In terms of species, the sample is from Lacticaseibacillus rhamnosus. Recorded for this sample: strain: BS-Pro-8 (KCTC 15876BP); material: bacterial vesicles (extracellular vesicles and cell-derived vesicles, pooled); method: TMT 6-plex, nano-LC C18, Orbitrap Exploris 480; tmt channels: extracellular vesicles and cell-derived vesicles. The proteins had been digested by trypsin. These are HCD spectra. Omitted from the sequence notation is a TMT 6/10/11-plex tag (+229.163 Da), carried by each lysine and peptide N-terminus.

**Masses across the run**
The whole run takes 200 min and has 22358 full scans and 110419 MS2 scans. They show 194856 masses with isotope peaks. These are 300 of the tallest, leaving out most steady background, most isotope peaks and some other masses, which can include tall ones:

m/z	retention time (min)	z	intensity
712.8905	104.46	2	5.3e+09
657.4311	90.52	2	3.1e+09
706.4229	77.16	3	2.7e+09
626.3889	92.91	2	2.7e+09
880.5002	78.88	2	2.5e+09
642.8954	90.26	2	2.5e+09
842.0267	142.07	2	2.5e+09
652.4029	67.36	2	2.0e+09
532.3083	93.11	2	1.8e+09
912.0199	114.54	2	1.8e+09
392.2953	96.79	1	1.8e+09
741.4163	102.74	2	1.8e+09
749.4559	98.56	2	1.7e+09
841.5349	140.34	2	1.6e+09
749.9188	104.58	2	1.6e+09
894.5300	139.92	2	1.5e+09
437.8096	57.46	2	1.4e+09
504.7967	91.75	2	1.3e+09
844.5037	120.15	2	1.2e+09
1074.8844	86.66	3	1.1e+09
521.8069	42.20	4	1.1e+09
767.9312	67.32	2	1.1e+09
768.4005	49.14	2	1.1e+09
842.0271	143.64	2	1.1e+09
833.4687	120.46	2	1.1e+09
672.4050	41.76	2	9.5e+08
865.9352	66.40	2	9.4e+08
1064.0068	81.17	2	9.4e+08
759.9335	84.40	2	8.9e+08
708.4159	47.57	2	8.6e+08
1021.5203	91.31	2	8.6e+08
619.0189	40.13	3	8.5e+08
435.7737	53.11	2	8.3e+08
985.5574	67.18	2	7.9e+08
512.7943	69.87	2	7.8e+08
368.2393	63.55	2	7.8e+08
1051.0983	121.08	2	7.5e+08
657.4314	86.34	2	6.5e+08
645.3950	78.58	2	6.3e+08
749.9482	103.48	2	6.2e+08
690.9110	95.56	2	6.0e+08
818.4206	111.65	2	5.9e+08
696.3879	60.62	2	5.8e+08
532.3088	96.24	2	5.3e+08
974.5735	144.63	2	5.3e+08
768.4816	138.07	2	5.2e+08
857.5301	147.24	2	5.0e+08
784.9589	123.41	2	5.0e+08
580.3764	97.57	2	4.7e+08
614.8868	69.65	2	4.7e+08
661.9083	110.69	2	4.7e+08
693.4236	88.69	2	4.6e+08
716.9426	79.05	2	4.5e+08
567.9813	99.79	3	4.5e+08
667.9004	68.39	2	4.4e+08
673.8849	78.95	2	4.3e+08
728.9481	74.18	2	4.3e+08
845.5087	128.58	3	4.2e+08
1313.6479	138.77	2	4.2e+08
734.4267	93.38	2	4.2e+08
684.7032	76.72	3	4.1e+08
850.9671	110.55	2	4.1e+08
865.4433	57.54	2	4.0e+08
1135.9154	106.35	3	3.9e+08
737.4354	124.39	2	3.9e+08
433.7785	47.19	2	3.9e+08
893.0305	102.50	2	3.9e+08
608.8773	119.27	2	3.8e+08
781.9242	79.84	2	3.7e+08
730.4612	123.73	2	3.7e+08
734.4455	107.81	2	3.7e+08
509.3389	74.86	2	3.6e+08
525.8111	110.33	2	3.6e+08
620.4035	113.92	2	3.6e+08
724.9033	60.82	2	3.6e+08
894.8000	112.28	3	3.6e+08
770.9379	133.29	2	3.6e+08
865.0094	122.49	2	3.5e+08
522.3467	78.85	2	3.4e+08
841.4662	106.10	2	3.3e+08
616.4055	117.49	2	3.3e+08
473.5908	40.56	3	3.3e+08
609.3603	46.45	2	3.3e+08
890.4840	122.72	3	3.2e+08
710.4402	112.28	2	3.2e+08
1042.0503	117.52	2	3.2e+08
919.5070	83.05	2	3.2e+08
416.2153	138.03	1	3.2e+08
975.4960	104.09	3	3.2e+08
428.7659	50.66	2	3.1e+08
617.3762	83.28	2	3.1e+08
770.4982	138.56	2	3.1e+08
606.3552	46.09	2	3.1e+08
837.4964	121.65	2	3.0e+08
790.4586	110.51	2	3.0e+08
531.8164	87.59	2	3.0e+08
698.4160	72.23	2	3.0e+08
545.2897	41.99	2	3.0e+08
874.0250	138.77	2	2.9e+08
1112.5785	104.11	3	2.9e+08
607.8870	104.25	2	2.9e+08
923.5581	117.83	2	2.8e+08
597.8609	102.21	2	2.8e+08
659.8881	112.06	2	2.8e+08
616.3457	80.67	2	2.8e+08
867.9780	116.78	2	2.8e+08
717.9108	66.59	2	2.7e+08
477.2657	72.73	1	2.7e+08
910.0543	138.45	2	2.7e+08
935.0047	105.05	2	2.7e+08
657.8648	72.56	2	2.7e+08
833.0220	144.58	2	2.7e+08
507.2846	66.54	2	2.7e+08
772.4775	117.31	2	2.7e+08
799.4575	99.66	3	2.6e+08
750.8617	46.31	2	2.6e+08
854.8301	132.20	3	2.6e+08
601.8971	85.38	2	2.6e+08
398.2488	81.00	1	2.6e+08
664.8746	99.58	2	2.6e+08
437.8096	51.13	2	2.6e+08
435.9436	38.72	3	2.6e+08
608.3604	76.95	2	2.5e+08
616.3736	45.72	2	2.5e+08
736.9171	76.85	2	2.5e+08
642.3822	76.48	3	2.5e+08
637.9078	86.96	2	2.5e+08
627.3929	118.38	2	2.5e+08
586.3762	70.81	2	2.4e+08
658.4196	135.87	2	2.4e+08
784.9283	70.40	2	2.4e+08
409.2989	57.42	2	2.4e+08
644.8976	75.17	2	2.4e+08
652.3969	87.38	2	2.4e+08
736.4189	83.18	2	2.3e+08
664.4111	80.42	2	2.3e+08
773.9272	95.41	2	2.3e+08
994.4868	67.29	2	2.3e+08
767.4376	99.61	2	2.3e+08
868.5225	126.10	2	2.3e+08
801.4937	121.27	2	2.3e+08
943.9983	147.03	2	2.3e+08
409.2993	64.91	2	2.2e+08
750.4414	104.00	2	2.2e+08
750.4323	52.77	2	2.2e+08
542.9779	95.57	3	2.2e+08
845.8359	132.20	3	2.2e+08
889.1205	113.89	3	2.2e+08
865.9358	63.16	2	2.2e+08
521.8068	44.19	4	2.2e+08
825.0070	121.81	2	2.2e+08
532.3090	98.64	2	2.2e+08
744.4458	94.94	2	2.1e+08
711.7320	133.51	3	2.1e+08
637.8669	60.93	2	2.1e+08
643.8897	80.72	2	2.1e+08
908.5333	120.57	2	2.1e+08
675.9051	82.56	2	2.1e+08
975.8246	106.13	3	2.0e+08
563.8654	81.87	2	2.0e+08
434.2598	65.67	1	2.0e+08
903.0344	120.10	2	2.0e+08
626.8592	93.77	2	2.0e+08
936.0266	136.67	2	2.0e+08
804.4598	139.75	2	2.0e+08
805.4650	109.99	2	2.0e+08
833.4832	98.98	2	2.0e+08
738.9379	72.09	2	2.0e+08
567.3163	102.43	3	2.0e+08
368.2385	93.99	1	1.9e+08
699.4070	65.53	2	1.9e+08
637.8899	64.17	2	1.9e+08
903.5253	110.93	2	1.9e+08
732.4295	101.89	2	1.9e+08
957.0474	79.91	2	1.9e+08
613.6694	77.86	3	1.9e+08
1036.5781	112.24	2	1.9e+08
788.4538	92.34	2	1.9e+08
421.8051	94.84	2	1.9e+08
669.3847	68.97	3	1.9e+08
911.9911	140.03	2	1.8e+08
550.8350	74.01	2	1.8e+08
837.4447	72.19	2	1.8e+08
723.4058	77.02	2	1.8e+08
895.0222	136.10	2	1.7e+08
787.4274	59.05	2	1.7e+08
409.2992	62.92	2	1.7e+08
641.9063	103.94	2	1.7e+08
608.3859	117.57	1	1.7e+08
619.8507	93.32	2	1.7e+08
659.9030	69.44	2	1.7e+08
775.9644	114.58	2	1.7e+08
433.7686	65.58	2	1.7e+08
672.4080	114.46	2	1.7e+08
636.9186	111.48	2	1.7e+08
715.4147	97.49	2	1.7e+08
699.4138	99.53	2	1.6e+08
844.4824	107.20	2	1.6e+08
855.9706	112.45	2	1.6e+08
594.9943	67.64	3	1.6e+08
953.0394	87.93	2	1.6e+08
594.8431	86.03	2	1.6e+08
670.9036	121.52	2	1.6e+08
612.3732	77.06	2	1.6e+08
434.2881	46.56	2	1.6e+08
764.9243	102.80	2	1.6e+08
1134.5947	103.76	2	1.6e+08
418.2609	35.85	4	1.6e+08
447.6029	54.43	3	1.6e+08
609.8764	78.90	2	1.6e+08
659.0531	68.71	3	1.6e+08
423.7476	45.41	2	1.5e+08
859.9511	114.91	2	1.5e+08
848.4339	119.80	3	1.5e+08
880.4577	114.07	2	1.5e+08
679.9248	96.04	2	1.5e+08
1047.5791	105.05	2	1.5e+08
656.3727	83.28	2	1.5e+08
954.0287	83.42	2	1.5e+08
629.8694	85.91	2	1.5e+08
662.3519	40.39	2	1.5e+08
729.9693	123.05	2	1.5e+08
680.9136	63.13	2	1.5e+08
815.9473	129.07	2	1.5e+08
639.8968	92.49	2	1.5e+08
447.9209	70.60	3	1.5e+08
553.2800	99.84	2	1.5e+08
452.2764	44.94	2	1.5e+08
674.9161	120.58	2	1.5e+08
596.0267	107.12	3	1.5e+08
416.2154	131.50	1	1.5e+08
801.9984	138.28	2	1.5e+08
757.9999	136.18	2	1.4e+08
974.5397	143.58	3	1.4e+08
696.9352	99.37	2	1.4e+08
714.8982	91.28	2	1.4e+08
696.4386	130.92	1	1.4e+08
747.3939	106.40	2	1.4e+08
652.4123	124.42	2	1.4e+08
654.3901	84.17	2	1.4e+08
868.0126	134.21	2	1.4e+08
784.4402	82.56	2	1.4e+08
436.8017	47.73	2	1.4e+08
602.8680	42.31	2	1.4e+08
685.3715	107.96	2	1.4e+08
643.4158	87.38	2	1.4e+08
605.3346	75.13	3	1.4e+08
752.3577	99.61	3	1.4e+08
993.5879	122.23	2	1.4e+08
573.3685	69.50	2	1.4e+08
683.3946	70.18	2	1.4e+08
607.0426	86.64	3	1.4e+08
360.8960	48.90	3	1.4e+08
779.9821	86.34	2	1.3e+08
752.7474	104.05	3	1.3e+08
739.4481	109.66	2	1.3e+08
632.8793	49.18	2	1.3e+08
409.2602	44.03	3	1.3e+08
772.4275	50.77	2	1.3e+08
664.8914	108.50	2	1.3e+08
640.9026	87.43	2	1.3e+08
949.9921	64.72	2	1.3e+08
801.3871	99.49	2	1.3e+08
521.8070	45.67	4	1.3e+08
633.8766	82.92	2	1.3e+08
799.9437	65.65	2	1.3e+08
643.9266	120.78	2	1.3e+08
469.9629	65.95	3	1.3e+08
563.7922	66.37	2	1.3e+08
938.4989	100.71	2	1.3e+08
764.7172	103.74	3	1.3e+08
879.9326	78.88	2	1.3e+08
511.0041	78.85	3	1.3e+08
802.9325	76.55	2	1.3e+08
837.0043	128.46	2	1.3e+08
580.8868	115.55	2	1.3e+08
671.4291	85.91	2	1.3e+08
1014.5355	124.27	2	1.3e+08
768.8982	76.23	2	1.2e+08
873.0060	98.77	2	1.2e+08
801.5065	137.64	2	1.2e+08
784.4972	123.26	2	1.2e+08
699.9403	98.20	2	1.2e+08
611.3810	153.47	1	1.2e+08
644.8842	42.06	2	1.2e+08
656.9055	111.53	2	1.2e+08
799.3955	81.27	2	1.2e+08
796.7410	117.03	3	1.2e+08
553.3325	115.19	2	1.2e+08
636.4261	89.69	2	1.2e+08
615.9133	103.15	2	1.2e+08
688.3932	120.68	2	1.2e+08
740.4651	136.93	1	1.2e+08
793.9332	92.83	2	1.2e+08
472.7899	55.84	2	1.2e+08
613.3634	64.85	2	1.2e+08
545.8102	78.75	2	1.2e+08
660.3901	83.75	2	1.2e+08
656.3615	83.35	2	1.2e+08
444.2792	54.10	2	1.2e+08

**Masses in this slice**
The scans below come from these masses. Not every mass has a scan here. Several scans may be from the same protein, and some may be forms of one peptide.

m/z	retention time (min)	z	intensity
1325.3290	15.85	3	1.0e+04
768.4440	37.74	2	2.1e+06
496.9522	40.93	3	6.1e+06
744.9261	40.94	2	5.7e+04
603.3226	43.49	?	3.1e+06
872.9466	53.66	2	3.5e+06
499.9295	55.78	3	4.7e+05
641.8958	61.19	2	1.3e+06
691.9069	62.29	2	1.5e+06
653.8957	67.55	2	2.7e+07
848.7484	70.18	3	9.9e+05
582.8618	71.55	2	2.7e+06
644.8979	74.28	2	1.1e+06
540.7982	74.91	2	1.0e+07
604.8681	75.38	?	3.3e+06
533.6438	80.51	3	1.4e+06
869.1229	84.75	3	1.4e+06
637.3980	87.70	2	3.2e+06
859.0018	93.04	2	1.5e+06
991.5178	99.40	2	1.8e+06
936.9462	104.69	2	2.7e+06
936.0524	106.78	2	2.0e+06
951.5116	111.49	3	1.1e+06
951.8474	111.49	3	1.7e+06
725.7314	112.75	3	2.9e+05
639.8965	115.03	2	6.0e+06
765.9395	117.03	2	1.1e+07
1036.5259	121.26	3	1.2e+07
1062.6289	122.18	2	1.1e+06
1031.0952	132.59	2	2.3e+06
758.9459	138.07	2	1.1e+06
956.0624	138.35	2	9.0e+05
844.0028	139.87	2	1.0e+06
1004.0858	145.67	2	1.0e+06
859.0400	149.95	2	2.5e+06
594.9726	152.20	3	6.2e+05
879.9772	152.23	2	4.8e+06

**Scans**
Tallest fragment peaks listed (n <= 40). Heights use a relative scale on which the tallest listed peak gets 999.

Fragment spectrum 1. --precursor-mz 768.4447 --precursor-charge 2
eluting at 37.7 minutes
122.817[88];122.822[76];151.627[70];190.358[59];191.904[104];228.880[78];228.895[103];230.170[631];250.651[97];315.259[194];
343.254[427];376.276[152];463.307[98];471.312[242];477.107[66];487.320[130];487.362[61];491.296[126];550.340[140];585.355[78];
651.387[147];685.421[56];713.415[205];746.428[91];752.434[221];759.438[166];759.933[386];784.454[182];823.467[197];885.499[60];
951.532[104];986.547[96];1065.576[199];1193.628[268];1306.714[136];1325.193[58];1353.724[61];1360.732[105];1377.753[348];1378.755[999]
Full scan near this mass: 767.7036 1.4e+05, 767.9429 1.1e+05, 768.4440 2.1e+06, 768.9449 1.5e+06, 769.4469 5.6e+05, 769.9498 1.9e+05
Annotated peaks: y1 at 376.276; y2 at 463.307; y3 at 550.340; y4 at 651.387; y5 at 752.434; y6 at 823.467; y7 at 951.532; y8 at 1065.576; y9 at 1193.628; b1 at 343.254; b2 at 471.312; b3 at 585.355; b4 at 713.415; b5 at 784.454; b6 at 885.499; b7 at 986.547; a1 at 315.259; a4 at 685.421; prec-18^2+ at 759.438; prec-17^2+ at 759.933; whole tag at 230.170
Candidates, best first:
- IQNQATTSSK (99%)
Protein: Metal ABC transporter substrate-binding protein (CYJ91_12515, A0AAP8LV33)

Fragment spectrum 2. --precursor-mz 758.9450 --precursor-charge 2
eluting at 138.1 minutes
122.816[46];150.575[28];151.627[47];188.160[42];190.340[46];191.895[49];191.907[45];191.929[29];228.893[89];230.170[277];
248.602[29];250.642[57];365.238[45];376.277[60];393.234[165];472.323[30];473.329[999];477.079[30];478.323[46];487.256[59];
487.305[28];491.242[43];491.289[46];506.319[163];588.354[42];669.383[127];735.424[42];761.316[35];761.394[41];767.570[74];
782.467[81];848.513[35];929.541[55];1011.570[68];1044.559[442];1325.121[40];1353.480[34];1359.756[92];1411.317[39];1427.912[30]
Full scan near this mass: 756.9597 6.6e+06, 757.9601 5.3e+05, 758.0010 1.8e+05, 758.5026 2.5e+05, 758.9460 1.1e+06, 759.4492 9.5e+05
Annotated peaks: y1 at 376.277; y2 at 473.329; y3 at 588.354; y4 at 735.424; y5 at 848.513; y6 at 1011.570; b1 at 393.234; b2 at 506.319; b3 at 669.383; b4 at 782.467; b5 at 929.541; b6 at 1044.559; a1 at 365.238; a2 at 478.323; whole tag at 230.170
Candidates, best first:
- YIYLFDPK (99%)
Protein: FAD:protein FMN transferase (CYJ91_04850, A0A180BFG9)

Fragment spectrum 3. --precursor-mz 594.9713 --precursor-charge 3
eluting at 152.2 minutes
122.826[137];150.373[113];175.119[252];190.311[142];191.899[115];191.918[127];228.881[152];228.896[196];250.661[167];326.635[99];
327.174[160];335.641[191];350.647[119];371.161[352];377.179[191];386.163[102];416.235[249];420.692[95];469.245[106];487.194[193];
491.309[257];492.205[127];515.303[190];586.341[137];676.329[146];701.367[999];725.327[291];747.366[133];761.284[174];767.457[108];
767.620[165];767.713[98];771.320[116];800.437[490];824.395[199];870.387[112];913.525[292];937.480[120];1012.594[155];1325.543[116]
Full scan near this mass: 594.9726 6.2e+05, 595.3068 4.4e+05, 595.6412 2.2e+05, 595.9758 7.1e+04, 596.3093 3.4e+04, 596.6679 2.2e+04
Annotated peaks: y1 at 175.119; y3 at 377.179; y6^2+ at 350.647; y7 at 771.320; y7^2+ at 386.163; y8 at 870.387; b2 at 416.235; b3 at 515.303; b4 at 586.341; b5 at 701.367; b6 at 800.437; b7 at 913.525; b8 at 1012.594
Candidates, best first:
- ADVADVLVAALDSDR, carrying an aluminium ion in place of three protons (+23.958 Da) at an undetermined site (90%)
Protein: NAD(P)-dependent oxidoreductase (CYJ91_09320, A0AAP8LVG6)

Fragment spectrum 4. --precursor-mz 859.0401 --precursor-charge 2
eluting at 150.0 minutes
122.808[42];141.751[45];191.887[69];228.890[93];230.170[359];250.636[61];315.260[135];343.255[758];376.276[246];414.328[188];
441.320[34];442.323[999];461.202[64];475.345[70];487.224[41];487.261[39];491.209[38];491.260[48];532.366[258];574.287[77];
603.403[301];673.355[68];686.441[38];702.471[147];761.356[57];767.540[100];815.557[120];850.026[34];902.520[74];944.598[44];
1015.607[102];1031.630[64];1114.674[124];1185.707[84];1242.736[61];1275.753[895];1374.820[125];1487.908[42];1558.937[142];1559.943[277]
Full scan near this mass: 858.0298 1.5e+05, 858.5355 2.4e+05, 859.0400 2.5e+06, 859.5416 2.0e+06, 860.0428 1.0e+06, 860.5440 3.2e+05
Annotated peaks: y1 at 376.276; y2 at 475.345; y3 at 532.366; y4 at 603.403; y5 at 702.471; y6 at 815.557; y7 at 944.598; y8 at 1031.630; y10 at 1275.753; y11 at 1374.820; b1 at 343.255; b2 at 442.323; b4 at 686.441; b6 at 902.520; b7 at 1015.607; b8 at 1114.674; b9 at 1185.707; b10 at 1242.736; a1 at 315.260; a2 at 414.328; prec-18^2+ at 850.026; int PFSE at 461.202; int PFSEL at 574.287; int PFSELV at 673.355; whole tag at 230.170
Candidates, best first:
- LVPFSELVAGVK (99%)
Protein: NUDIX hydrolase (BWR10_06935, A0A0E3D3F0)

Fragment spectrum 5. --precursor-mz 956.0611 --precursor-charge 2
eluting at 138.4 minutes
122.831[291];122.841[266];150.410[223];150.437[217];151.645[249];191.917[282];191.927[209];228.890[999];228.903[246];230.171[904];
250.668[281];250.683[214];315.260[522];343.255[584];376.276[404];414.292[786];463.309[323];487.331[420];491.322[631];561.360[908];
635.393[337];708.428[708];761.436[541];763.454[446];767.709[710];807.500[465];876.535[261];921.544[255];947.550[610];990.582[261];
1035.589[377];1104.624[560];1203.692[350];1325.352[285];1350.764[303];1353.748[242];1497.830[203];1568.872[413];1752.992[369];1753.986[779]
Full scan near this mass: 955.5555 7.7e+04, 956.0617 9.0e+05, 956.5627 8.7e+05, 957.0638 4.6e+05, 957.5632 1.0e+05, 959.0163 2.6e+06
Annotated peaks: y1 at 376.276; y2 at 463.309; y4 at 635.393; y5 at 763.454; y6 at 876.535; y7 at 990.582; y8 at 1104.624; y9 at 1203.692; y10 at 1350.764; y11 at 1497.830; y12 at 1568.872; b1 at 343.255; b2 at 414.292; b3 at 561.360; b4 at 708.428; b5 at 807.500; b6 at 921.544; b7 at 1035.589; a1 at 315.260; prec-17^2+ at 947.550; whole tag at 230.171
Candidates, best first:
- IAFFVNNIQATSK (99%)
Protein: Metal ABC transporter substrate-binding protein (CYJ91_12515, A0AAP8LV33)

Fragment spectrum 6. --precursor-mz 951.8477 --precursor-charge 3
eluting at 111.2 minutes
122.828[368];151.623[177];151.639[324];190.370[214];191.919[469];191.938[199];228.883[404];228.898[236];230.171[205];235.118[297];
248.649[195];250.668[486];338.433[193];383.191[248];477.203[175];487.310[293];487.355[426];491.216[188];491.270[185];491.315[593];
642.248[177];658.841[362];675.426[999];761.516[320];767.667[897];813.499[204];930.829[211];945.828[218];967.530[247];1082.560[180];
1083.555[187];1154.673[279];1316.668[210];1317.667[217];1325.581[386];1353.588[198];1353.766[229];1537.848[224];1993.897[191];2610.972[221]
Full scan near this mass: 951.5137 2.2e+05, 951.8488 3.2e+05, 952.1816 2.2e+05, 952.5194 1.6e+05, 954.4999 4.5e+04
Annotated peaks: y4 at 675.426; y6 at 967.530; y7 at 1082.560; y9 at 1316.668; y9^2+ at 658.841; b6 at 813.499; b9 at 1154.673; prec-17^3+ at 945.828; int PAVD at 383.191; int YEPT at 491.216; int PHDYE at 642.248; whole tag at 230.171; y7 isotope at 1083.555; y9 isotope at 1317.667
Candidates, best first:
- VAVQSVINNPAVDPHDYEPTTK selected as M+1 (90%)
Protein: Metal ABC transporter substrate-binding protein (CYJ91_12515, A0AAP8LV33)

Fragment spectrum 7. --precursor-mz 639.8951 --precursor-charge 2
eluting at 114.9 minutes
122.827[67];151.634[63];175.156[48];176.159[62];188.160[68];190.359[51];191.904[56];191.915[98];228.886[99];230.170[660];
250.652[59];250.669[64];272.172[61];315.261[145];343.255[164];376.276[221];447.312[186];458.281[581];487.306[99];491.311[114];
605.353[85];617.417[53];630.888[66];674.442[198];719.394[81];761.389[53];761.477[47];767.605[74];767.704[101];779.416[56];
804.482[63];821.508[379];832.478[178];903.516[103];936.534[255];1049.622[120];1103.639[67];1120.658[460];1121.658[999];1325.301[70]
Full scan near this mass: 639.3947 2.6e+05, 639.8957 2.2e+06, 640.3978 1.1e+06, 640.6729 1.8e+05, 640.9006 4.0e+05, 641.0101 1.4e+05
Annotated peaks: y1 at 376.276; y2 at 447.312; y4 at 617.417; y5 at 674.442; y6 at 821.508; y7 at 936.534; b1 at 343.255; b2 at 458.281; b3 at 605.353; b5 at 719.394; b6 at 832.478; b7 at 903.516; y6-17 at 804.482; a1 at 315.261; prec-18^2+ at 630.888; whole tag at 230.170
Candidates, best first:
- LDFGGIAK (99%)
Protein: FAD:protein FMN transferase (CYJ91_04850, A0A180BFG9)

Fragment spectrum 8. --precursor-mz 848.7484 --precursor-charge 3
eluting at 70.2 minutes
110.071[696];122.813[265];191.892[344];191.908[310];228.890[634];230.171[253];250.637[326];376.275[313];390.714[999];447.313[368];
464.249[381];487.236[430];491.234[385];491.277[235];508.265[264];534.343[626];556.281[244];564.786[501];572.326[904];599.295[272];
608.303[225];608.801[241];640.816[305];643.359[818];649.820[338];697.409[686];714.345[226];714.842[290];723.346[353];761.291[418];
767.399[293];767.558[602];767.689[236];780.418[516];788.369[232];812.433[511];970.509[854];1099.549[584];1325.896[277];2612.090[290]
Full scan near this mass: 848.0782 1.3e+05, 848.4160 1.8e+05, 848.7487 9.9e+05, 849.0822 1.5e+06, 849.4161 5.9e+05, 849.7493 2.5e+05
Annotated peaks: y1 at 376.275; y2 at 447.313; y3 at 534.343; y4 at 697.409; y5 at 812.433; y7 at 970.509; y8 at 1099.549; b3 at 572.326; b4 at 643.359; b5 at 780.418; b5^2+ at 390.714; b6^2+ at 464.249; b8^2+ at 564.786; b9^2+ at 608.303; b11^2+ at 723.346; b9-18^2+ at 599.295; b10-18^2+ at 649.820; b11-18^2+ at 714.345; b11-17^2+ at 714.842; imm(H) at 110.071; whole tag at 230.171; b9^2+ isotope at 608.801
Candidates, best first:
- INDAHFSNSTEEGTDYSAK (99%)
Protein: Metal ABC transporter substrate-binding protein (CYJ91_12515, A0AAP8LV33)

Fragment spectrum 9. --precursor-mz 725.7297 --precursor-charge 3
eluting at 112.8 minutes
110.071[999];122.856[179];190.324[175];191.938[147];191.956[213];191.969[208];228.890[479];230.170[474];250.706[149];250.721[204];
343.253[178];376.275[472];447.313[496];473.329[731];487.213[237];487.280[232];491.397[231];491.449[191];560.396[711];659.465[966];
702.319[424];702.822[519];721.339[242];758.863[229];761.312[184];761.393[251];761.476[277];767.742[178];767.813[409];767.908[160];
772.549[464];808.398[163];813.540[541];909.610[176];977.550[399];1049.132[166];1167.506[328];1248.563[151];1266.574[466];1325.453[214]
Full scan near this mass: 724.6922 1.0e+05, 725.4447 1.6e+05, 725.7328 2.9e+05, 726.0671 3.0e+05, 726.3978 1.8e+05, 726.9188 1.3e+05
Annotated peaks: y1 at 376.275; y2 at 447.313; y3 at 560.396; y4 at 659.465; y5 at 772.549; y6 at 909.610; b5 at 721.339; b9 at 1167.506; b10 at 1266.574; b11^2+ at 702.319; b12^2+ at 758.863; b13^2+ at 808.398; b10-18 at 1248.563; imm(H) at 110.071; whole tag at 230.170; b11^2+ isotope at 702.822
Candidates, best first:
- SSEGMTDETVHLVLAK (99%)
Protein: NUDIX hydrolase (BWR10_06935, A0A0E3D3F0)

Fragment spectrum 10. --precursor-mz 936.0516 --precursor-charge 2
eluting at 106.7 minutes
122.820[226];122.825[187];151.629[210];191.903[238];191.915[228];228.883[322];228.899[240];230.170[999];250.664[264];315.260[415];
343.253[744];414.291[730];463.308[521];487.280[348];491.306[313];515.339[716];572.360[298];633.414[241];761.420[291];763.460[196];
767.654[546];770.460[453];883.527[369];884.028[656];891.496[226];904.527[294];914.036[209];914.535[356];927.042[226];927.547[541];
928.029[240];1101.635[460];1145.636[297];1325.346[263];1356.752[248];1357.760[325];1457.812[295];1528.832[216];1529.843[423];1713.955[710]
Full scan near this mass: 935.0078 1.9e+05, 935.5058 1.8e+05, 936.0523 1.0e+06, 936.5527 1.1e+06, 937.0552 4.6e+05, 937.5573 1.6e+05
Annotated peaks: y2 at 463.308; y4 at 633.414; y6 at 891.496; y8 at 1101.635; y11 at 1356.752; y12 at 1457.812; y13 at 1528.832; b1 at 343.253; b2 at 414.291; b3 at 515.339; b4 at 572.360; b6 at 770.460; b13^2+ at 883.527; a1 at 315.260; prec-18^2+ at 927.042; whole tag at 230.170; b13^2+ isotope at 884.028; y11 isotope at 1357.760
Candidates, best first:
- IATGPTPIEEAVKS (99%)
Protein: NAD(P)-dependent oxidoreductase (CYJ91_09320, A0AAP8LVG6)

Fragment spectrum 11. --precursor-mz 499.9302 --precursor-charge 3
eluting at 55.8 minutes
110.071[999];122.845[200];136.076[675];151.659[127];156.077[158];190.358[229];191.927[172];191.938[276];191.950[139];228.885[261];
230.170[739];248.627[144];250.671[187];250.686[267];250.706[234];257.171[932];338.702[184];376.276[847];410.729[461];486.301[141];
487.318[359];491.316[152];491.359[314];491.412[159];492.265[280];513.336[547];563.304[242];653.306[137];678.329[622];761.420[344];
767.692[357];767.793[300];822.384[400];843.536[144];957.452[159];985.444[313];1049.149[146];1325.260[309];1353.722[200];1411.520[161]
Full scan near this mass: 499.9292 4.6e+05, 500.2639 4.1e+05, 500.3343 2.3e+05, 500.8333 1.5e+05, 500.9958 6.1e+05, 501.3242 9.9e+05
Annotated peaks: y1 at 376.276; y2 at 513.336; y2^2+ at 257.171; y3^2+ at 338.702; y5^2+ at 410.729; b2 at 492.265; b3 at 563.304; b4 at 678.329; b6 at 822.384; b7 at 985.444; a7 at 957.452; imm(H) at 110.071; imm(Y) at 136.076; whole tag at 230.170
Candidates, best first:
- FDADSGYHK (99%)
Protein: FAD:protein FMN transferase (CYJ91_04850, A0A180BFG9)

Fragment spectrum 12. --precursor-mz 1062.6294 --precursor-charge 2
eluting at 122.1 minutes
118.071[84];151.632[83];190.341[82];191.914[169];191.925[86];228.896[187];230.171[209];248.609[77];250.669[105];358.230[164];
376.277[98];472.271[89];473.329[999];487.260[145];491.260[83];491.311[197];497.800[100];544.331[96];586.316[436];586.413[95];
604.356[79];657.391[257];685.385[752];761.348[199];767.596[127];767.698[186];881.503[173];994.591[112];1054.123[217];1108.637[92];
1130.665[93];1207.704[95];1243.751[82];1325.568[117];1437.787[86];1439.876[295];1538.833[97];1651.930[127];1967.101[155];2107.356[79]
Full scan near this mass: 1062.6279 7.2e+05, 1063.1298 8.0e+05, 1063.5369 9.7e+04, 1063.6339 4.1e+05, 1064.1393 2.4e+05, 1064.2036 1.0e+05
Annotated peaks: y1 at 376.277; y2 at 473.329; y3 at 586.413; y8 at 1130.665; y9 at 1243.751; y11 at 1439.876; b1 at 358.230; b2 at 472.271; b3 at 586.316; b4 at 685.385; b6 at 881.503; b7 at 994.591; b8 at 1108.637; b9 at 1207.704; b11 at 1437.787; b12 at 1538.833; b13 at 1651.930; a4 at 657.391; prec-17^2+ at 1054.123; whole tag at 230.171
Candidates, best first:
- QNNVPVLNVTETLPK (99%)
Protein: Metal ABC transporter substrate-binding protein (CYJ91_12515, A0AAP8LV33)

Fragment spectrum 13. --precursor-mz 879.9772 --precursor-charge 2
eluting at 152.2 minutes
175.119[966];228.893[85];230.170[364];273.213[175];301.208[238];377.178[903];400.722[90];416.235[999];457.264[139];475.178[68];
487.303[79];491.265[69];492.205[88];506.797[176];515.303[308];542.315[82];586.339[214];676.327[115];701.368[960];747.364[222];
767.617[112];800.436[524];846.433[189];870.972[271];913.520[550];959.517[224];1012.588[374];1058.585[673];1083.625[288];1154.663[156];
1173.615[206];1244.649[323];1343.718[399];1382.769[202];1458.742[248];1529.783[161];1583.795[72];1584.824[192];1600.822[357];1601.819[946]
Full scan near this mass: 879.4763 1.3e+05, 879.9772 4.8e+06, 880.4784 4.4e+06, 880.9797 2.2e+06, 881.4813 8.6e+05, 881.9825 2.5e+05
Compared with scan 3, the neutral mass is about 23.95 Da lighter. Shared peaks include that scan's b3, b4, b5, b6, b7, b8, y1 and y3. Shifted by that mass: scan 3's y7 to 747.364, y8 to 846.433.
Annotated peaks: y1 at 175.119; y3 at 377.178; y4 at 492.205; y6 at 676.327; y7 at 747.364; y8 at 846.433; y9 at 959.517; y10 at 1058.585; y11 at 1173.615; y12 at 1244.649; y13 at 1343.718; y14 at 1458.742; b1 at 301.208; b2 at 416.235; b3 at 515.303; b4 at 586.339; b5 at 701.368; b6 at 800.436; b7 at 913.520; b8 at 1012.588; b9 at 1083.625; b10 at 1154.663; b12 at 1382.769; b14 at 1584.824; y4-17 at 475.178; a1 at 273.213; prec-18^2+ at 870.972; whole tag at 230.170
Candidates, best first:
- ADVADVLVAALDSDR (99%)
Protein: NAD(P)-dependent oxidoreductase (CYJ91_09320, A0AAP8LVG6)

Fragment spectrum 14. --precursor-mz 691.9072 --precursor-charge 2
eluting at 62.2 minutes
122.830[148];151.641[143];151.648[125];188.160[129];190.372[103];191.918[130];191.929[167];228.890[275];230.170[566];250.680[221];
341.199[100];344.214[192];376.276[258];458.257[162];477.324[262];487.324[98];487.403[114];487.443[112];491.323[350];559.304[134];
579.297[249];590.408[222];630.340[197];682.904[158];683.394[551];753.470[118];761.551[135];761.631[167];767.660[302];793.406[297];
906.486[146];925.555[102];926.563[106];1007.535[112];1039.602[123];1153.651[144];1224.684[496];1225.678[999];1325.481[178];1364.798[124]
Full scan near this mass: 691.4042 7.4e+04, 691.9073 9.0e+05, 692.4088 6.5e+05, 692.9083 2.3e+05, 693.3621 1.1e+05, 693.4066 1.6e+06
Annotated peaks: y1 at 376.276; y2 at 477.324; y3 at 590.408; y4 at 753.470; y6 at 925.555; y7 at 1039.602; b1 at 344.214; b2 at 458.257; b3 at 559.304; b4 at 630.340; b5 at 793.406; b6 at 906.486; b7 at 1007.535; prec-18^2+ at 682.904; prec-17^2+ at 683.394; whole tag at 230.170; y6 isotope at 926.563
Candidates, best first:
- NNTAYLTK (99%)
Protein: FAD:protein FMN transferase (CYJ91_04850, A0A180BFG9)

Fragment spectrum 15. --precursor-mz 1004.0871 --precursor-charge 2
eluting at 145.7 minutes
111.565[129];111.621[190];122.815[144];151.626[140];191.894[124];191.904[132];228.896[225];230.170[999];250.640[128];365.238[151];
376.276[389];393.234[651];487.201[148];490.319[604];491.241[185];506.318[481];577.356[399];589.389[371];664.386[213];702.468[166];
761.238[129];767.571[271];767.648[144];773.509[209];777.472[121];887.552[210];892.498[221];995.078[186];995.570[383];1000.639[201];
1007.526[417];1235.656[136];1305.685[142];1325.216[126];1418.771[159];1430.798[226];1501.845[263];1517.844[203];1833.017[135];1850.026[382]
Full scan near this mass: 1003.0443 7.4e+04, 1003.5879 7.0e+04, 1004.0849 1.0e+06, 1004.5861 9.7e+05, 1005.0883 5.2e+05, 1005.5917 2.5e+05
Annotated peaks: y1 at 376.276; y2 at 490.319; y3 at 589.389; y4 at 702.468; y5 at 773.509; y6 at 887.552; y7 at 1000.639; y11 at 1430.798; y12 at 1501.845; b1 at 393.234; b2 at 506.318; b3 at 577.356; b4 at 664.386; b5 at 777.472; b6 at 892.498; b7 at 1007.526; b10 at 1305.685; b11 at 1418.771; b12 at 1517.844; a1 at 365.238; prec-18^2+ at 995.078; prec-17^2+ at 995.570; whole tag at 230.170
Candidates, best first:
- YIASLDDLNALVNK (99%)
Protein: Metal ABC transporter substrate-binding protein (CYJ91_12515, A0AAP8LV33)

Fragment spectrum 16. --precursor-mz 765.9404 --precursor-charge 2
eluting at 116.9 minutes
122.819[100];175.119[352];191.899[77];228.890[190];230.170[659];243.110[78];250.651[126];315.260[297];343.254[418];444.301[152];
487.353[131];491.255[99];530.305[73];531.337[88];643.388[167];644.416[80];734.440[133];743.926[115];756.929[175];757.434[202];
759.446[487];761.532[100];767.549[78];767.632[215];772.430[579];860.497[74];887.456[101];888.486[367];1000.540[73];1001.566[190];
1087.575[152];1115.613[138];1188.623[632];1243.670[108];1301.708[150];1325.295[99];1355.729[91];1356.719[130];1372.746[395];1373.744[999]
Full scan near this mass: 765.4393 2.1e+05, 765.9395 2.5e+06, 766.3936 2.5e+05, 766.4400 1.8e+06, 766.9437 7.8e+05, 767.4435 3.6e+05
Annotated peaks: y1 at 175.119; y4 at 530.305; y5 at 643.388; y6 at 772.430; y7 at 887.456; y8 at 1000.540; y9 at 1087.575; y10 at 1188.623; b1 at 343.254; b2 at 444.301; b3 at 531.337; b4 at 644.416; b5 at 759.446; b6 at 888.486; b7 at 1001.566; b8 at 1115.613; b9 at 1243.670; a1 at 315.260; prec-18^2+ at 756.929; int NQ at 243.110; whole tag at 230.170; prec-18^2+ isotope at 757.434
Candidates, best first:
- ITSLDELNQIR (99%)
Protein: Phenylalanine--tRNA ligase alpha subunit (pheS, A0AAP8LWM8)

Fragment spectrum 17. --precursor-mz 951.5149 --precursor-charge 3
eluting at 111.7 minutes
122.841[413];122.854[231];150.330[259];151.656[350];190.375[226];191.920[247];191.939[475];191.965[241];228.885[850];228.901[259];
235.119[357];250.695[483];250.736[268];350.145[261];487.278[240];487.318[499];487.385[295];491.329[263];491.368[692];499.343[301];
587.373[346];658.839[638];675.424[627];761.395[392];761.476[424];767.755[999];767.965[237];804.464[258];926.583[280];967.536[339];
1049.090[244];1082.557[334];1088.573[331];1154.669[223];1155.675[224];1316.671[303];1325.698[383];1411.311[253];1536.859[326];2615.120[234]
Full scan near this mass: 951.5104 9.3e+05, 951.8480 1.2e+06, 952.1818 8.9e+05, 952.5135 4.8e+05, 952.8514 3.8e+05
Annotated peaks: y4 at 675.424; y5 at 804.464; y6 at 967.536; y7 at 1082.557; y9 at 1316.671; y9^2+ at 658.839; b3 at 499.343; b7 at 926.583; b9 at 1154.669; b13 at 1536.859; int DPH at 350.145; b9 isotope at 1155.675
Candidates, best first:
- VAVQSVINNPAVDPHDYEPTTK (90%)
Protein: Metal ABC transporter substrate-binding protein (CYJ91_12515, A0AAP8LV33)

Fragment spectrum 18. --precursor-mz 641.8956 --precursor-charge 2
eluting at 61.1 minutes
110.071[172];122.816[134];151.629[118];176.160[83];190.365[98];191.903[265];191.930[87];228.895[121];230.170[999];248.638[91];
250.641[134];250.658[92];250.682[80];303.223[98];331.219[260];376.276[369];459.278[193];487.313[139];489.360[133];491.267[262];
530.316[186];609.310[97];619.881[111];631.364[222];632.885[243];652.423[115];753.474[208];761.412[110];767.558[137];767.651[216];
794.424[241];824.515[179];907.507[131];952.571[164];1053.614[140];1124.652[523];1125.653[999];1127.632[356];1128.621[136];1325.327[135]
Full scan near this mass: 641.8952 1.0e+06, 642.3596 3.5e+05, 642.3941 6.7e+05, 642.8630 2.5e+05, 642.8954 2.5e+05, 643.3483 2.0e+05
Annotated peaks: y1 at 376.276; y2 at 489.360; y3 at 652.423; y4 at 753.474; y5 at 824.515; y6 at 952.571; b1 at 331.219; b2 at 459.278; b3 at 530.316; b4 at 631.364; b5 at 794.424; b6 at 907.507; a1 at 303.223; prec-18^2+ at 632.885; whole tag at 230.170
Candidates, best first:
- TQATYLK (99%)
Protein: FAD:protein FMN transferase (CYJ91_04850, A0A180BFG9)

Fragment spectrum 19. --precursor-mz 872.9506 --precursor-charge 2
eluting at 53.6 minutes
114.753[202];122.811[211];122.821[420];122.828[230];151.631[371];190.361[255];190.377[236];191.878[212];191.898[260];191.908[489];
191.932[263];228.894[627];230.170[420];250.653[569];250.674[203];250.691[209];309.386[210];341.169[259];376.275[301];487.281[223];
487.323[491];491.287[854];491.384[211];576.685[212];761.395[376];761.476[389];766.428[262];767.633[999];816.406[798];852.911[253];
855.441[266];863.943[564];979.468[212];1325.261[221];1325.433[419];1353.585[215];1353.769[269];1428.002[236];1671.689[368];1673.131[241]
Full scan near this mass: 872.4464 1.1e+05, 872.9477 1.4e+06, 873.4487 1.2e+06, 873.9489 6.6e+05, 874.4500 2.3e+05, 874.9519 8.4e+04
Annotated peaks: no ion series assigned
Candidates, best first: not identified

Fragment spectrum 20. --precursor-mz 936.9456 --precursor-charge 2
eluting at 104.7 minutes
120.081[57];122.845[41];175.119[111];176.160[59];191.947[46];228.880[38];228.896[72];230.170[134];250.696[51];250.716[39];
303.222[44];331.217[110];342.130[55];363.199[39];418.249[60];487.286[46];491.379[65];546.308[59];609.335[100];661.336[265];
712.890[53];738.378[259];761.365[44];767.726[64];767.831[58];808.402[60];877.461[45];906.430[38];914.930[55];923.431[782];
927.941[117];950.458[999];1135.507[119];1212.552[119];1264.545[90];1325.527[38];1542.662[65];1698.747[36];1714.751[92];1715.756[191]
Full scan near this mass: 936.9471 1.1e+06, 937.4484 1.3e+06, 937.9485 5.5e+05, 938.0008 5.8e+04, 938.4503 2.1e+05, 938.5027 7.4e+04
Annotated peaks: y1 at 175.119; y3 at 363.199; y5 at 609.335; y6 at 738.378; y8 at 950.458; y10 at 1212.552; y13 at 1542.662; b1 at 331.217; b2 at 418.249; b3 at 546.308; b4 at 661.336; b5 at 808.402; b6 at 923.431; b8 at 1135.507; b9 at 1264.545; a1 at 303.222; prec-18^2+ at 927.941; int PDE at 342.130; imm(F) at 120.081; whole tag at 230.170
Candidates, best first:
- TSQDFDPDEFVTSR (99%)
Protein: NUDIX hydrolase (BWR10_06935, A0A0E3D3F0)

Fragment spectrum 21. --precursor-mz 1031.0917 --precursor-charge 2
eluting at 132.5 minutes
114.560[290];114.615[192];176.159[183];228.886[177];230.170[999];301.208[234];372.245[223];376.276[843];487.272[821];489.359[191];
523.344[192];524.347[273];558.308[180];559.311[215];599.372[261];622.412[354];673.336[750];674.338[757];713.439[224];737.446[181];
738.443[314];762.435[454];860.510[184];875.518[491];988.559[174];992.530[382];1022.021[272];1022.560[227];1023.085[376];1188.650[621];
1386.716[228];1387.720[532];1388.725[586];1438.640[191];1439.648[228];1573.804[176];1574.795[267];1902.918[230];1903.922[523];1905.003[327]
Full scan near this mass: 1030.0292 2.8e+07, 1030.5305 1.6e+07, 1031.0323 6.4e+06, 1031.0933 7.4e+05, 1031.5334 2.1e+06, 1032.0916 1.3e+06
Annotated peaks: y1 at 376.276; y2 at 489.359; b4 at 713.439; b5 at 860.510; b6 at 988.559; whole tag at 230.170
Candidates, best first:
- LEQLFQQNNEVIK (90%)
Protein: Phenylalanine--tRNA ligase alpha subunit (pheS, A0AAP8LWM8)
Likely co-fragmented peptide: GALQYIPVPSMEATK/2 at m/z 1032.09, with b4 at 599.372; b5 at 762.435; b6 at 875.518; y7 at 992.530; y9 at 1188.650

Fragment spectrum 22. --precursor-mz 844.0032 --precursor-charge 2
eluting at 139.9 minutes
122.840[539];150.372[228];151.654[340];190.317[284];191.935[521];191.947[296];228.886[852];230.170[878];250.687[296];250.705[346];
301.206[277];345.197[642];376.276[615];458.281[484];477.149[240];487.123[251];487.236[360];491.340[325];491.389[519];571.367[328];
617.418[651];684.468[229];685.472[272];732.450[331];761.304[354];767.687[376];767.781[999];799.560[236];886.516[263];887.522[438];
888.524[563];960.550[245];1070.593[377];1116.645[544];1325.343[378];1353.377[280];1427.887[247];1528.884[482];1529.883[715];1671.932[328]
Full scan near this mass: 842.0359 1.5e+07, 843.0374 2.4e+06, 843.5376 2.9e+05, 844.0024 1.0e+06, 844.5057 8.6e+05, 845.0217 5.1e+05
Annotated peaks: y1 at 376.276; y4 at 617.418; y5 at 732.450; y7 at 960.550; y9 at 1116.645; b1 at 345.197; b2 at 458.281; b3 at 571.367; b8 at 1070.593; whole tag at 230.170
Candidates, best first:
- DLLGVDLDGAIK (99%)
Protein: NAD(P)-dependent oxidoreductase (CYJ91_09320, A0AAP8LVG6)

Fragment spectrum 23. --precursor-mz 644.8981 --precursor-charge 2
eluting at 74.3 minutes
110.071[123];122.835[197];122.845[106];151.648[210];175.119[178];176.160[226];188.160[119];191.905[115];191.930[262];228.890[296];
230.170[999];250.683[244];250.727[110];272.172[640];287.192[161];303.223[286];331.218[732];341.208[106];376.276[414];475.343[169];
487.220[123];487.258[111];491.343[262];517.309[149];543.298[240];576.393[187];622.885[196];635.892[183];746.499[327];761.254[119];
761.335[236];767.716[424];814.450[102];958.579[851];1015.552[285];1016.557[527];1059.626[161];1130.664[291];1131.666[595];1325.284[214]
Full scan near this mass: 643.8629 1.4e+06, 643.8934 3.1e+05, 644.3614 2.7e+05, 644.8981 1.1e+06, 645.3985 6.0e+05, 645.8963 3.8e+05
Annotated peaks: y1 at 376.276; y2 at 475.343; y3 at 576.393; y5 at 746.499; y7 at 958.579; b1 at 331.218; b3 at 543.298; b6 at 814.450; a1 at 303.223; prec-18^2+ at 635.892; whole tag at 230.170
Candidates, best first:
- TPDGLTVK (75%)
Protein: NUDIX hydrolase (BWR10_06935, A0A0E3D3F0), if the peptide is right

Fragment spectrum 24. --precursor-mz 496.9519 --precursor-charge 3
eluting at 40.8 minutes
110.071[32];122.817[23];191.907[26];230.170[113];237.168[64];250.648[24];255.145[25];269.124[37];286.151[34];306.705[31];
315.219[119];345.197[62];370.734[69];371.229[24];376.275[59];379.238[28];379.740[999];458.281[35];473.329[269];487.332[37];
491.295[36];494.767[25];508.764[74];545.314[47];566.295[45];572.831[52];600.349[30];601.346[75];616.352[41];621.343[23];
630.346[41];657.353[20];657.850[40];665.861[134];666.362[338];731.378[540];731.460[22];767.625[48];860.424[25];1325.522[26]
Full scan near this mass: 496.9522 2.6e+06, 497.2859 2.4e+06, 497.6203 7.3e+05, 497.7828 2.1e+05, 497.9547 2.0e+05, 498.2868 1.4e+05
Annotated peaks: y1 at 376.275; y2 at 473.329; y2^2+ at 237.168; y3^2+ at 315.219; y4^2+ at 379.740; y8^2+ at 572.831; b1 at 345.197; b2 at 458.281; b3 at 545.314; b4 at 616.352; b5 at 731.378; b6 at 860.424; b7^2+ at 508.764; y3-17^2+ at 306.705; y4-18^2+ at 370.734; y4-17^2+ at 371.229; int ER at 286.151; whole tag at 230.170
Candidates, best first:
- DLSADERPK (99%)
Protein: Phenylalanine--tRNA ligase alpha subunit (pheS, A0AAP8LWM8)

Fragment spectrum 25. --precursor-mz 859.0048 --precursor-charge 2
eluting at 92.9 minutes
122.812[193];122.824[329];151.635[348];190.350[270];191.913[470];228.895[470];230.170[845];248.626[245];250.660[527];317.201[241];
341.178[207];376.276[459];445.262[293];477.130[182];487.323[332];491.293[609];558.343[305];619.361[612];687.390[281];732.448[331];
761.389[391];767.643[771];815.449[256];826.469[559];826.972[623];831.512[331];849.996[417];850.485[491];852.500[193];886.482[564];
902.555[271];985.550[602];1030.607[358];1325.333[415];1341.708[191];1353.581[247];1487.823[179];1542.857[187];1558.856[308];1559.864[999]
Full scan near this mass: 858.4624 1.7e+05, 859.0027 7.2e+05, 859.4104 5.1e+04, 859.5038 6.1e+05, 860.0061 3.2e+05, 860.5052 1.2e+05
Annotated peaks: y1 at 376.276; y3 at 619.361; y4 at 732.448; y5 at 831.512; y6 at 902.555; y7 at 1030.607; b1 at 317.201; b2 at 445.262; b3 at 558.343; b4 at 687.390; b5 at 815.449; b6 at 886.482; b7 at 985.550; b10 at 1341.708; prec-18^2+ at 849.996; prec-17^2+ at 850.485; whole tag at 230.170
Candidates, best first:
- SQLEQAVINEK (99%)
Protein: Phenylalanine--tRNA ligase alpha subunit (pheS, A0AAP8LWM8)

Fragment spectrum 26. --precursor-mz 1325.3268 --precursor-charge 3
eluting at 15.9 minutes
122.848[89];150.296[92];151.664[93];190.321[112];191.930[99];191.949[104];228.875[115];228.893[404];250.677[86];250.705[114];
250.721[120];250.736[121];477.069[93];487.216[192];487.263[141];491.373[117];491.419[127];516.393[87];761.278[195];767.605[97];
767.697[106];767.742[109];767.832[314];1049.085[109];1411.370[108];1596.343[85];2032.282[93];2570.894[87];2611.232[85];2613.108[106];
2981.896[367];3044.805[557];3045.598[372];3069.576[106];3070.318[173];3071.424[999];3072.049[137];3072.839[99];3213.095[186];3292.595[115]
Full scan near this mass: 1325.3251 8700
Annotated peaks: no ion series assigned
Candidates, best first: no reliable match

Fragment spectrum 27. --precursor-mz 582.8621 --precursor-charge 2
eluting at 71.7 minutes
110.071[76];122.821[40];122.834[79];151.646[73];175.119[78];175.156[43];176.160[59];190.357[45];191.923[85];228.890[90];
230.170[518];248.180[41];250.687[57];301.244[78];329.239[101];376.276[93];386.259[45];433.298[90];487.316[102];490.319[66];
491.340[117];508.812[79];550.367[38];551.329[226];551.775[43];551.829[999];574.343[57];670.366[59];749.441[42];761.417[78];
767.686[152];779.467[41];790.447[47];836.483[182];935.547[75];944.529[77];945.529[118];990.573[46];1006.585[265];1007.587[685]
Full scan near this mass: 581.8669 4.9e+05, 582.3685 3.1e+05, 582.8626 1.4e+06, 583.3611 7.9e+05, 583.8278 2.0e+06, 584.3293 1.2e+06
Annotated peaks: y1 at 376.276; y2 at 490.319; y5 at 779.467; y6 at 836.483; b1 at 329.239; b2 at 386.259; a1 at 301.244; prec-17^2+ at 574.343; whole tag at 230.170
Candidates, best first:
- VGAFANK (90%)
Protein: Phenylalanine--tRNA ligase alpha subunit (pheS, A0AAP8LWM8)

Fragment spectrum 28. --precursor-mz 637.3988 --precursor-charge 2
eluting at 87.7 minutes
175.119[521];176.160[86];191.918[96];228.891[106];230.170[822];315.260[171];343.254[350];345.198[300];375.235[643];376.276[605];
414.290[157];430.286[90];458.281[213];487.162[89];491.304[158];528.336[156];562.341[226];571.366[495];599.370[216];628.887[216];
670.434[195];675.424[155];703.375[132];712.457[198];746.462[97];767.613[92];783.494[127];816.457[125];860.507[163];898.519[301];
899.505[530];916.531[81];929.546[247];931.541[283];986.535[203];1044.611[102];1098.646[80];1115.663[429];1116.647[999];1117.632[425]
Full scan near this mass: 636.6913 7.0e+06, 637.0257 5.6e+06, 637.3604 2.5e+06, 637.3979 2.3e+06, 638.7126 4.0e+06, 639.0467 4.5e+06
Annotated peaks: y1 at 376.276; y2 at 491.304; y3 at 562.341; y4 at 675.424; y5 at 746.462; y6 at 860.507; y7 at 931.541; b1 at 343.254; b2 at 414.290; b3 at 528.336; b4 at 599.370; b5 at 712.457; b6 at 783.494; b7 at 898.519; a1 at 315.260; prec-17^2+ at 628.887; whole tag at 230.170
Candidates, best first:
- LANALADK (99%)
Protein: Metal ABC transporter substrate-binding protein (CYJ91_12515, A0AAP8LV33)

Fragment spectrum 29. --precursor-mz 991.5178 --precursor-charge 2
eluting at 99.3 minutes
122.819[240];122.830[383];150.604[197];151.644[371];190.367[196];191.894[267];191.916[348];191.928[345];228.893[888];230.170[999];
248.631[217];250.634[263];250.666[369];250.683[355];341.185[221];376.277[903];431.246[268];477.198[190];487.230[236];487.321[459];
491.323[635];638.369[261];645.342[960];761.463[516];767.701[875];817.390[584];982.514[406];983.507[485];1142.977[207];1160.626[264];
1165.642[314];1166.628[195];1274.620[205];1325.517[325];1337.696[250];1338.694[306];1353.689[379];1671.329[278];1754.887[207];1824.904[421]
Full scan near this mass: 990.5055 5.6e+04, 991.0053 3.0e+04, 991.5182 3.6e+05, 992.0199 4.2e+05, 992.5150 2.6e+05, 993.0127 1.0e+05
Annotated peaks: y1 at 376.277; y3 at 638.369; y9 at 1165.642; y11 at 1337.696; b2 at 431.246; b4 at 645.342; b6 at 817.390; b8-18 at 983.507; prec-18^2+ at 982.514; whole tag at 230.170; y11 isotope at 1338.694
Candidates, best first:
- NSVDGDALSNAAFDK (90%)
Protein: FAD:protein FMN transferase (CYJ91_04850, A0A180BFG9)

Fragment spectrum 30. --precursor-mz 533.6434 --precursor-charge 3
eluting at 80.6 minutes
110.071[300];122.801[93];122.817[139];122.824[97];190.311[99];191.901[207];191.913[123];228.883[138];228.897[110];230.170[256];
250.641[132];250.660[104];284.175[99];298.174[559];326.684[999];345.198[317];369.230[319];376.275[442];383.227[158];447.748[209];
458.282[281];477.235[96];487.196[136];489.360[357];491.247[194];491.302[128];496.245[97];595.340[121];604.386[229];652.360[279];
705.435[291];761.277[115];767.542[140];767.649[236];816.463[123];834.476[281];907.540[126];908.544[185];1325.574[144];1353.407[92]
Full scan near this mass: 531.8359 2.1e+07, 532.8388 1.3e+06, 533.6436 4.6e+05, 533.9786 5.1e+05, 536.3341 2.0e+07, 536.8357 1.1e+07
Annotated peaks: y1 at 376.275; y2 at 489.360; y3 at 604.386; y4 at 705.435; y5 at 834.476; b1 at 345.198; b2 at 458.282; b3 at 595.340; b3^2+ at 298.174; b4 at 652.360; b4^2+ at 326.684; b5^2+ at 383.227; b6^2+ at 447.748; y5-18 at 816.463; imm(H) at 110.071; whole tag at 230.170
Candidates, best first:
- DIHGIETDIK (99%)
Protein: Metal ABC transporter substrate-binding protein (CYJ91_12515, A0AAP8LV33)

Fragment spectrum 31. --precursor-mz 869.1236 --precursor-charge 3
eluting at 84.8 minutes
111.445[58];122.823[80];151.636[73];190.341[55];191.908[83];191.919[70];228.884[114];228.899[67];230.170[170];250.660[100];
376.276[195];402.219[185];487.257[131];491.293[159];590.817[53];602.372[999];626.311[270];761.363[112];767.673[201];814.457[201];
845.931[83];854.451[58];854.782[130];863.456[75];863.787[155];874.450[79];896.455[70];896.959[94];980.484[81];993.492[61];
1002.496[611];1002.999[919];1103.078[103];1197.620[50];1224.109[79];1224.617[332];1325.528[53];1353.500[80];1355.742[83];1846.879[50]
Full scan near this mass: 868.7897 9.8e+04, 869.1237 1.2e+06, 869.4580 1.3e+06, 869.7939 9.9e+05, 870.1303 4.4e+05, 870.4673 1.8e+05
Annotated peaks: y1 at 376.276; y3 at 602.372; y5 at 814.457; b2 at 402.219; b8 at 980.484; b10^2+ at 626.311; b14^2+ at 845.931; b15^2+ at 896.455; b17^2+ at 1002.496; b17-18^2+ at 993.492; prec-17^3+ at 863.456; whole tag at 230.170; prec-17^3+ isotope at 863.787; b15^2+ isotope at 896.959; b17^2+ isotope at 1002.999
Candidates, best first:
- GDTVTGGYRDPLTQTPDPEK (90%)
Protein: NAD(P)-dependent oxidoreductase (CYJ91_09320, A0AAP8LVG6)

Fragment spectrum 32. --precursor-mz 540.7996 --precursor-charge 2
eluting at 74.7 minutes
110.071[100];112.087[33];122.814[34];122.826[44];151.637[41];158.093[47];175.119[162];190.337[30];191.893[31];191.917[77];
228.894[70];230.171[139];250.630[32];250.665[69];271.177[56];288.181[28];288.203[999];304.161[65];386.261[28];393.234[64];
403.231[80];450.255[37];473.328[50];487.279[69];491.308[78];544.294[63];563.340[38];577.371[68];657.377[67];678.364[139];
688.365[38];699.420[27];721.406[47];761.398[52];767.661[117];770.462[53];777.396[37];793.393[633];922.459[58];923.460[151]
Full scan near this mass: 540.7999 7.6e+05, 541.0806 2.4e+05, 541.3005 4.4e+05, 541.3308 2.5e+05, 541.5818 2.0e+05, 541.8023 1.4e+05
Annotated peaks: y1 at 175.119; y2 at 288.203; y3 at 403.231; y6 at 688.365; b1 at 393.234; b2 at 450.255; b3 at 563.340; b4 at 678.364; b5 at 793.393; y1-17 at 158.093; y2-17 at 271.177; y4-18^2+ at 250.630; imm(R-17) at 112.087; whole tag at 230.171
Candidates, best first:
- YGIDDIR (98%)
Protein: Phenylalanine--tRNA ligase alpha subunit (pheS, A0AAP8LWM8)

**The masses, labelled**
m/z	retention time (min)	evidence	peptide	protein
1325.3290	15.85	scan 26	unknown	-
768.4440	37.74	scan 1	IQNQATTSSK	Metal ABC transporter substrate-binding protein (A0AAP8LV33)
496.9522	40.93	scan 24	DLSADERPK	pheS
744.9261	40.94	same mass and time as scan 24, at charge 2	DLSADERPK	pheS
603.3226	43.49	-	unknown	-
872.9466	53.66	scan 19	unknown	-
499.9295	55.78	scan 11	FDADSGYHK	FAD:protein FMN transferase (A0A180BFG9)
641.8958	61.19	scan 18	TQATYLK	FAD:protein FMN transferase (A0A180BFG9)
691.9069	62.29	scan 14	NNTAYLTK	FAD:protein FMN transferase (A0A180BFG9)
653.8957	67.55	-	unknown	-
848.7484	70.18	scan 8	INDAHFSNSTEEGTDYSAK	Metal ABC transporter substrate-binding protein (A0AAP8LV33)
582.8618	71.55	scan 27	VGAFANK	pheS
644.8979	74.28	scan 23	TPDGLTVK (uncertain)	NUDIX hydrolase (A0A0E3D3F0), if the peptide is right
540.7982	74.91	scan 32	YGIDDIR	pheS
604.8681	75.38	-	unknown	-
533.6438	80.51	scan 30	DIHGIETDIK	Metal ABC transporter substrate-binding protein (A0AAP8LV33)
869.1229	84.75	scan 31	GDTVTGGYRDPLTQTPDPEK	NAD(P)-dependent oxidoreductase (A0AAP8LVG6)
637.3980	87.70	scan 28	LANALADK	Metal ABC transporter substrate-binding protein (A0AAP8LV33)
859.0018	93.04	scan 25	SQLEQAVINEK	pheS
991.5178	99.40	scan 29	NSVDGDALSNAAFDK	FAD:protein FMN transferase (A0A180BFG9)
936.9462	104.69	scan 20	TSQDFDPDEFVTSR	NUDIX hydrolase (A0A0E3D3F0)
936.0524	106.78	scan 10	IATGPTPIEEAVKS	NAD(P)-dependent oxidoreductase (A0AAP8LVG6)
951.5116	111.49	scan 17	VAVQSVINNPAVDPHDYEPTTK	Metal ABC transporter substrate-binding protein (A0AAP8LV33)
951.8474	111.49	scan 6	VAVQSVINNPAVDPHDYEPTTK selected as M+1	Metal ABC transporter substrate-binding protein (A0AAP8LV33)
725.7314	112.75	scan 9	SSEGMTDETVHLVLAK	NUDIX hydrolase (A0A0E3D3F0)
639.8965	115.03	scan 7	LDFGGIAK	FAD:protein FMN transferase (A0A180BFG9)
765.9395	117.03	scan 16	ITSLDELNQIR	pheS
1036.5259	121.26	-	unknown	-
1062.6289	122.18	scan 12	QNNVPVLNVTETLPK	Metal ABC transporter substrate-binding protein (A0AAP8LV33)
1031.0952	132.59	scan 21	LEQLFQQNNEVIK	pheS
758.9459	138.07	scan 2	YIYLFDPK	FAD:protein FMN transferase (A0A180BFG9)
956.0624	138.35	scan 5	IAFFVNNIQATSK	Metal ABC transporter substrate-binding protein (A0AAP8LV33)
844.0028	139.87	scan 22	DLLGVDLDGAIK	NAD(P)-dependent oxidoreductase (A0AAP8LVG6)
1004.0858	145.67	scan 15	YIASLDDLNALVNK	Metal ABC transporter substrate-binding protein (A0AAP8LV33)
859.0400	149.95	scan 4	LVPFSELVAGVK	NUDIX hydrolase (A0A0E3D3F0)
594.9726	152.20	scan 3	ADVADVLVAALDSDR with an aluminium ion in place of three protons (+23.958 Da); the site is not settled	NAD(P)-dependent oxidoreductase (A0AAP8LVG6)
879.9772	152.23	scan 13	ADVADVLVAALDSDR	NAD(P)-dependent oxidoreductase (A0AAP8LVG6)

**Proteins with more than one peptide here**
- Scans 1, 5, 6, 8, 12, 15, 17, 28 and 30: 8 peptides of Metal ABC transporter substrate-binding protein (CYJ91_12515, A0AAP8LV33). These scans cover residues 58-79, 142-149, 168-181, 209-237, 241-253, 264-278 and 296-305 of its 305 residues.
- Scans 2, 7, 11, 14, 18 and 29: 6 peptides of FAD:protein FMN transferase (CYJ91_04850, A0A180BFG9). These scans cover residues 24-30, 160-167, 172-179, 262-269, 287-301 and 341-349 of its 352 residues.
- Scans 3, 10, 13, 22 and 31: 4 peptides of NAD(P)-dependent oxidoreductase (CYJ91_09320, A0AAP8LVG6). These scans cover residues 24-43, 79-90, 173-187 and 194-207 of its 207 residues.
- Scans 4, 9 and 20: 3 peptides of NUDIX hydrolase (BWR10_06935, A0A0E3D3F0). These scans cover residues 116-131 and 138-163 of its 186 residues. Scan 23 may belong here too.
- Scans 16, 21, 24, 25, 27 and 32: 6 peptides of Phenylalanine--tRNA ligase alpha subunit (pheS, A0AAP8LWM8). These scans cover residues 7-19, 21-31, 50-65, 79-89 and 325-331 of its 348 residues.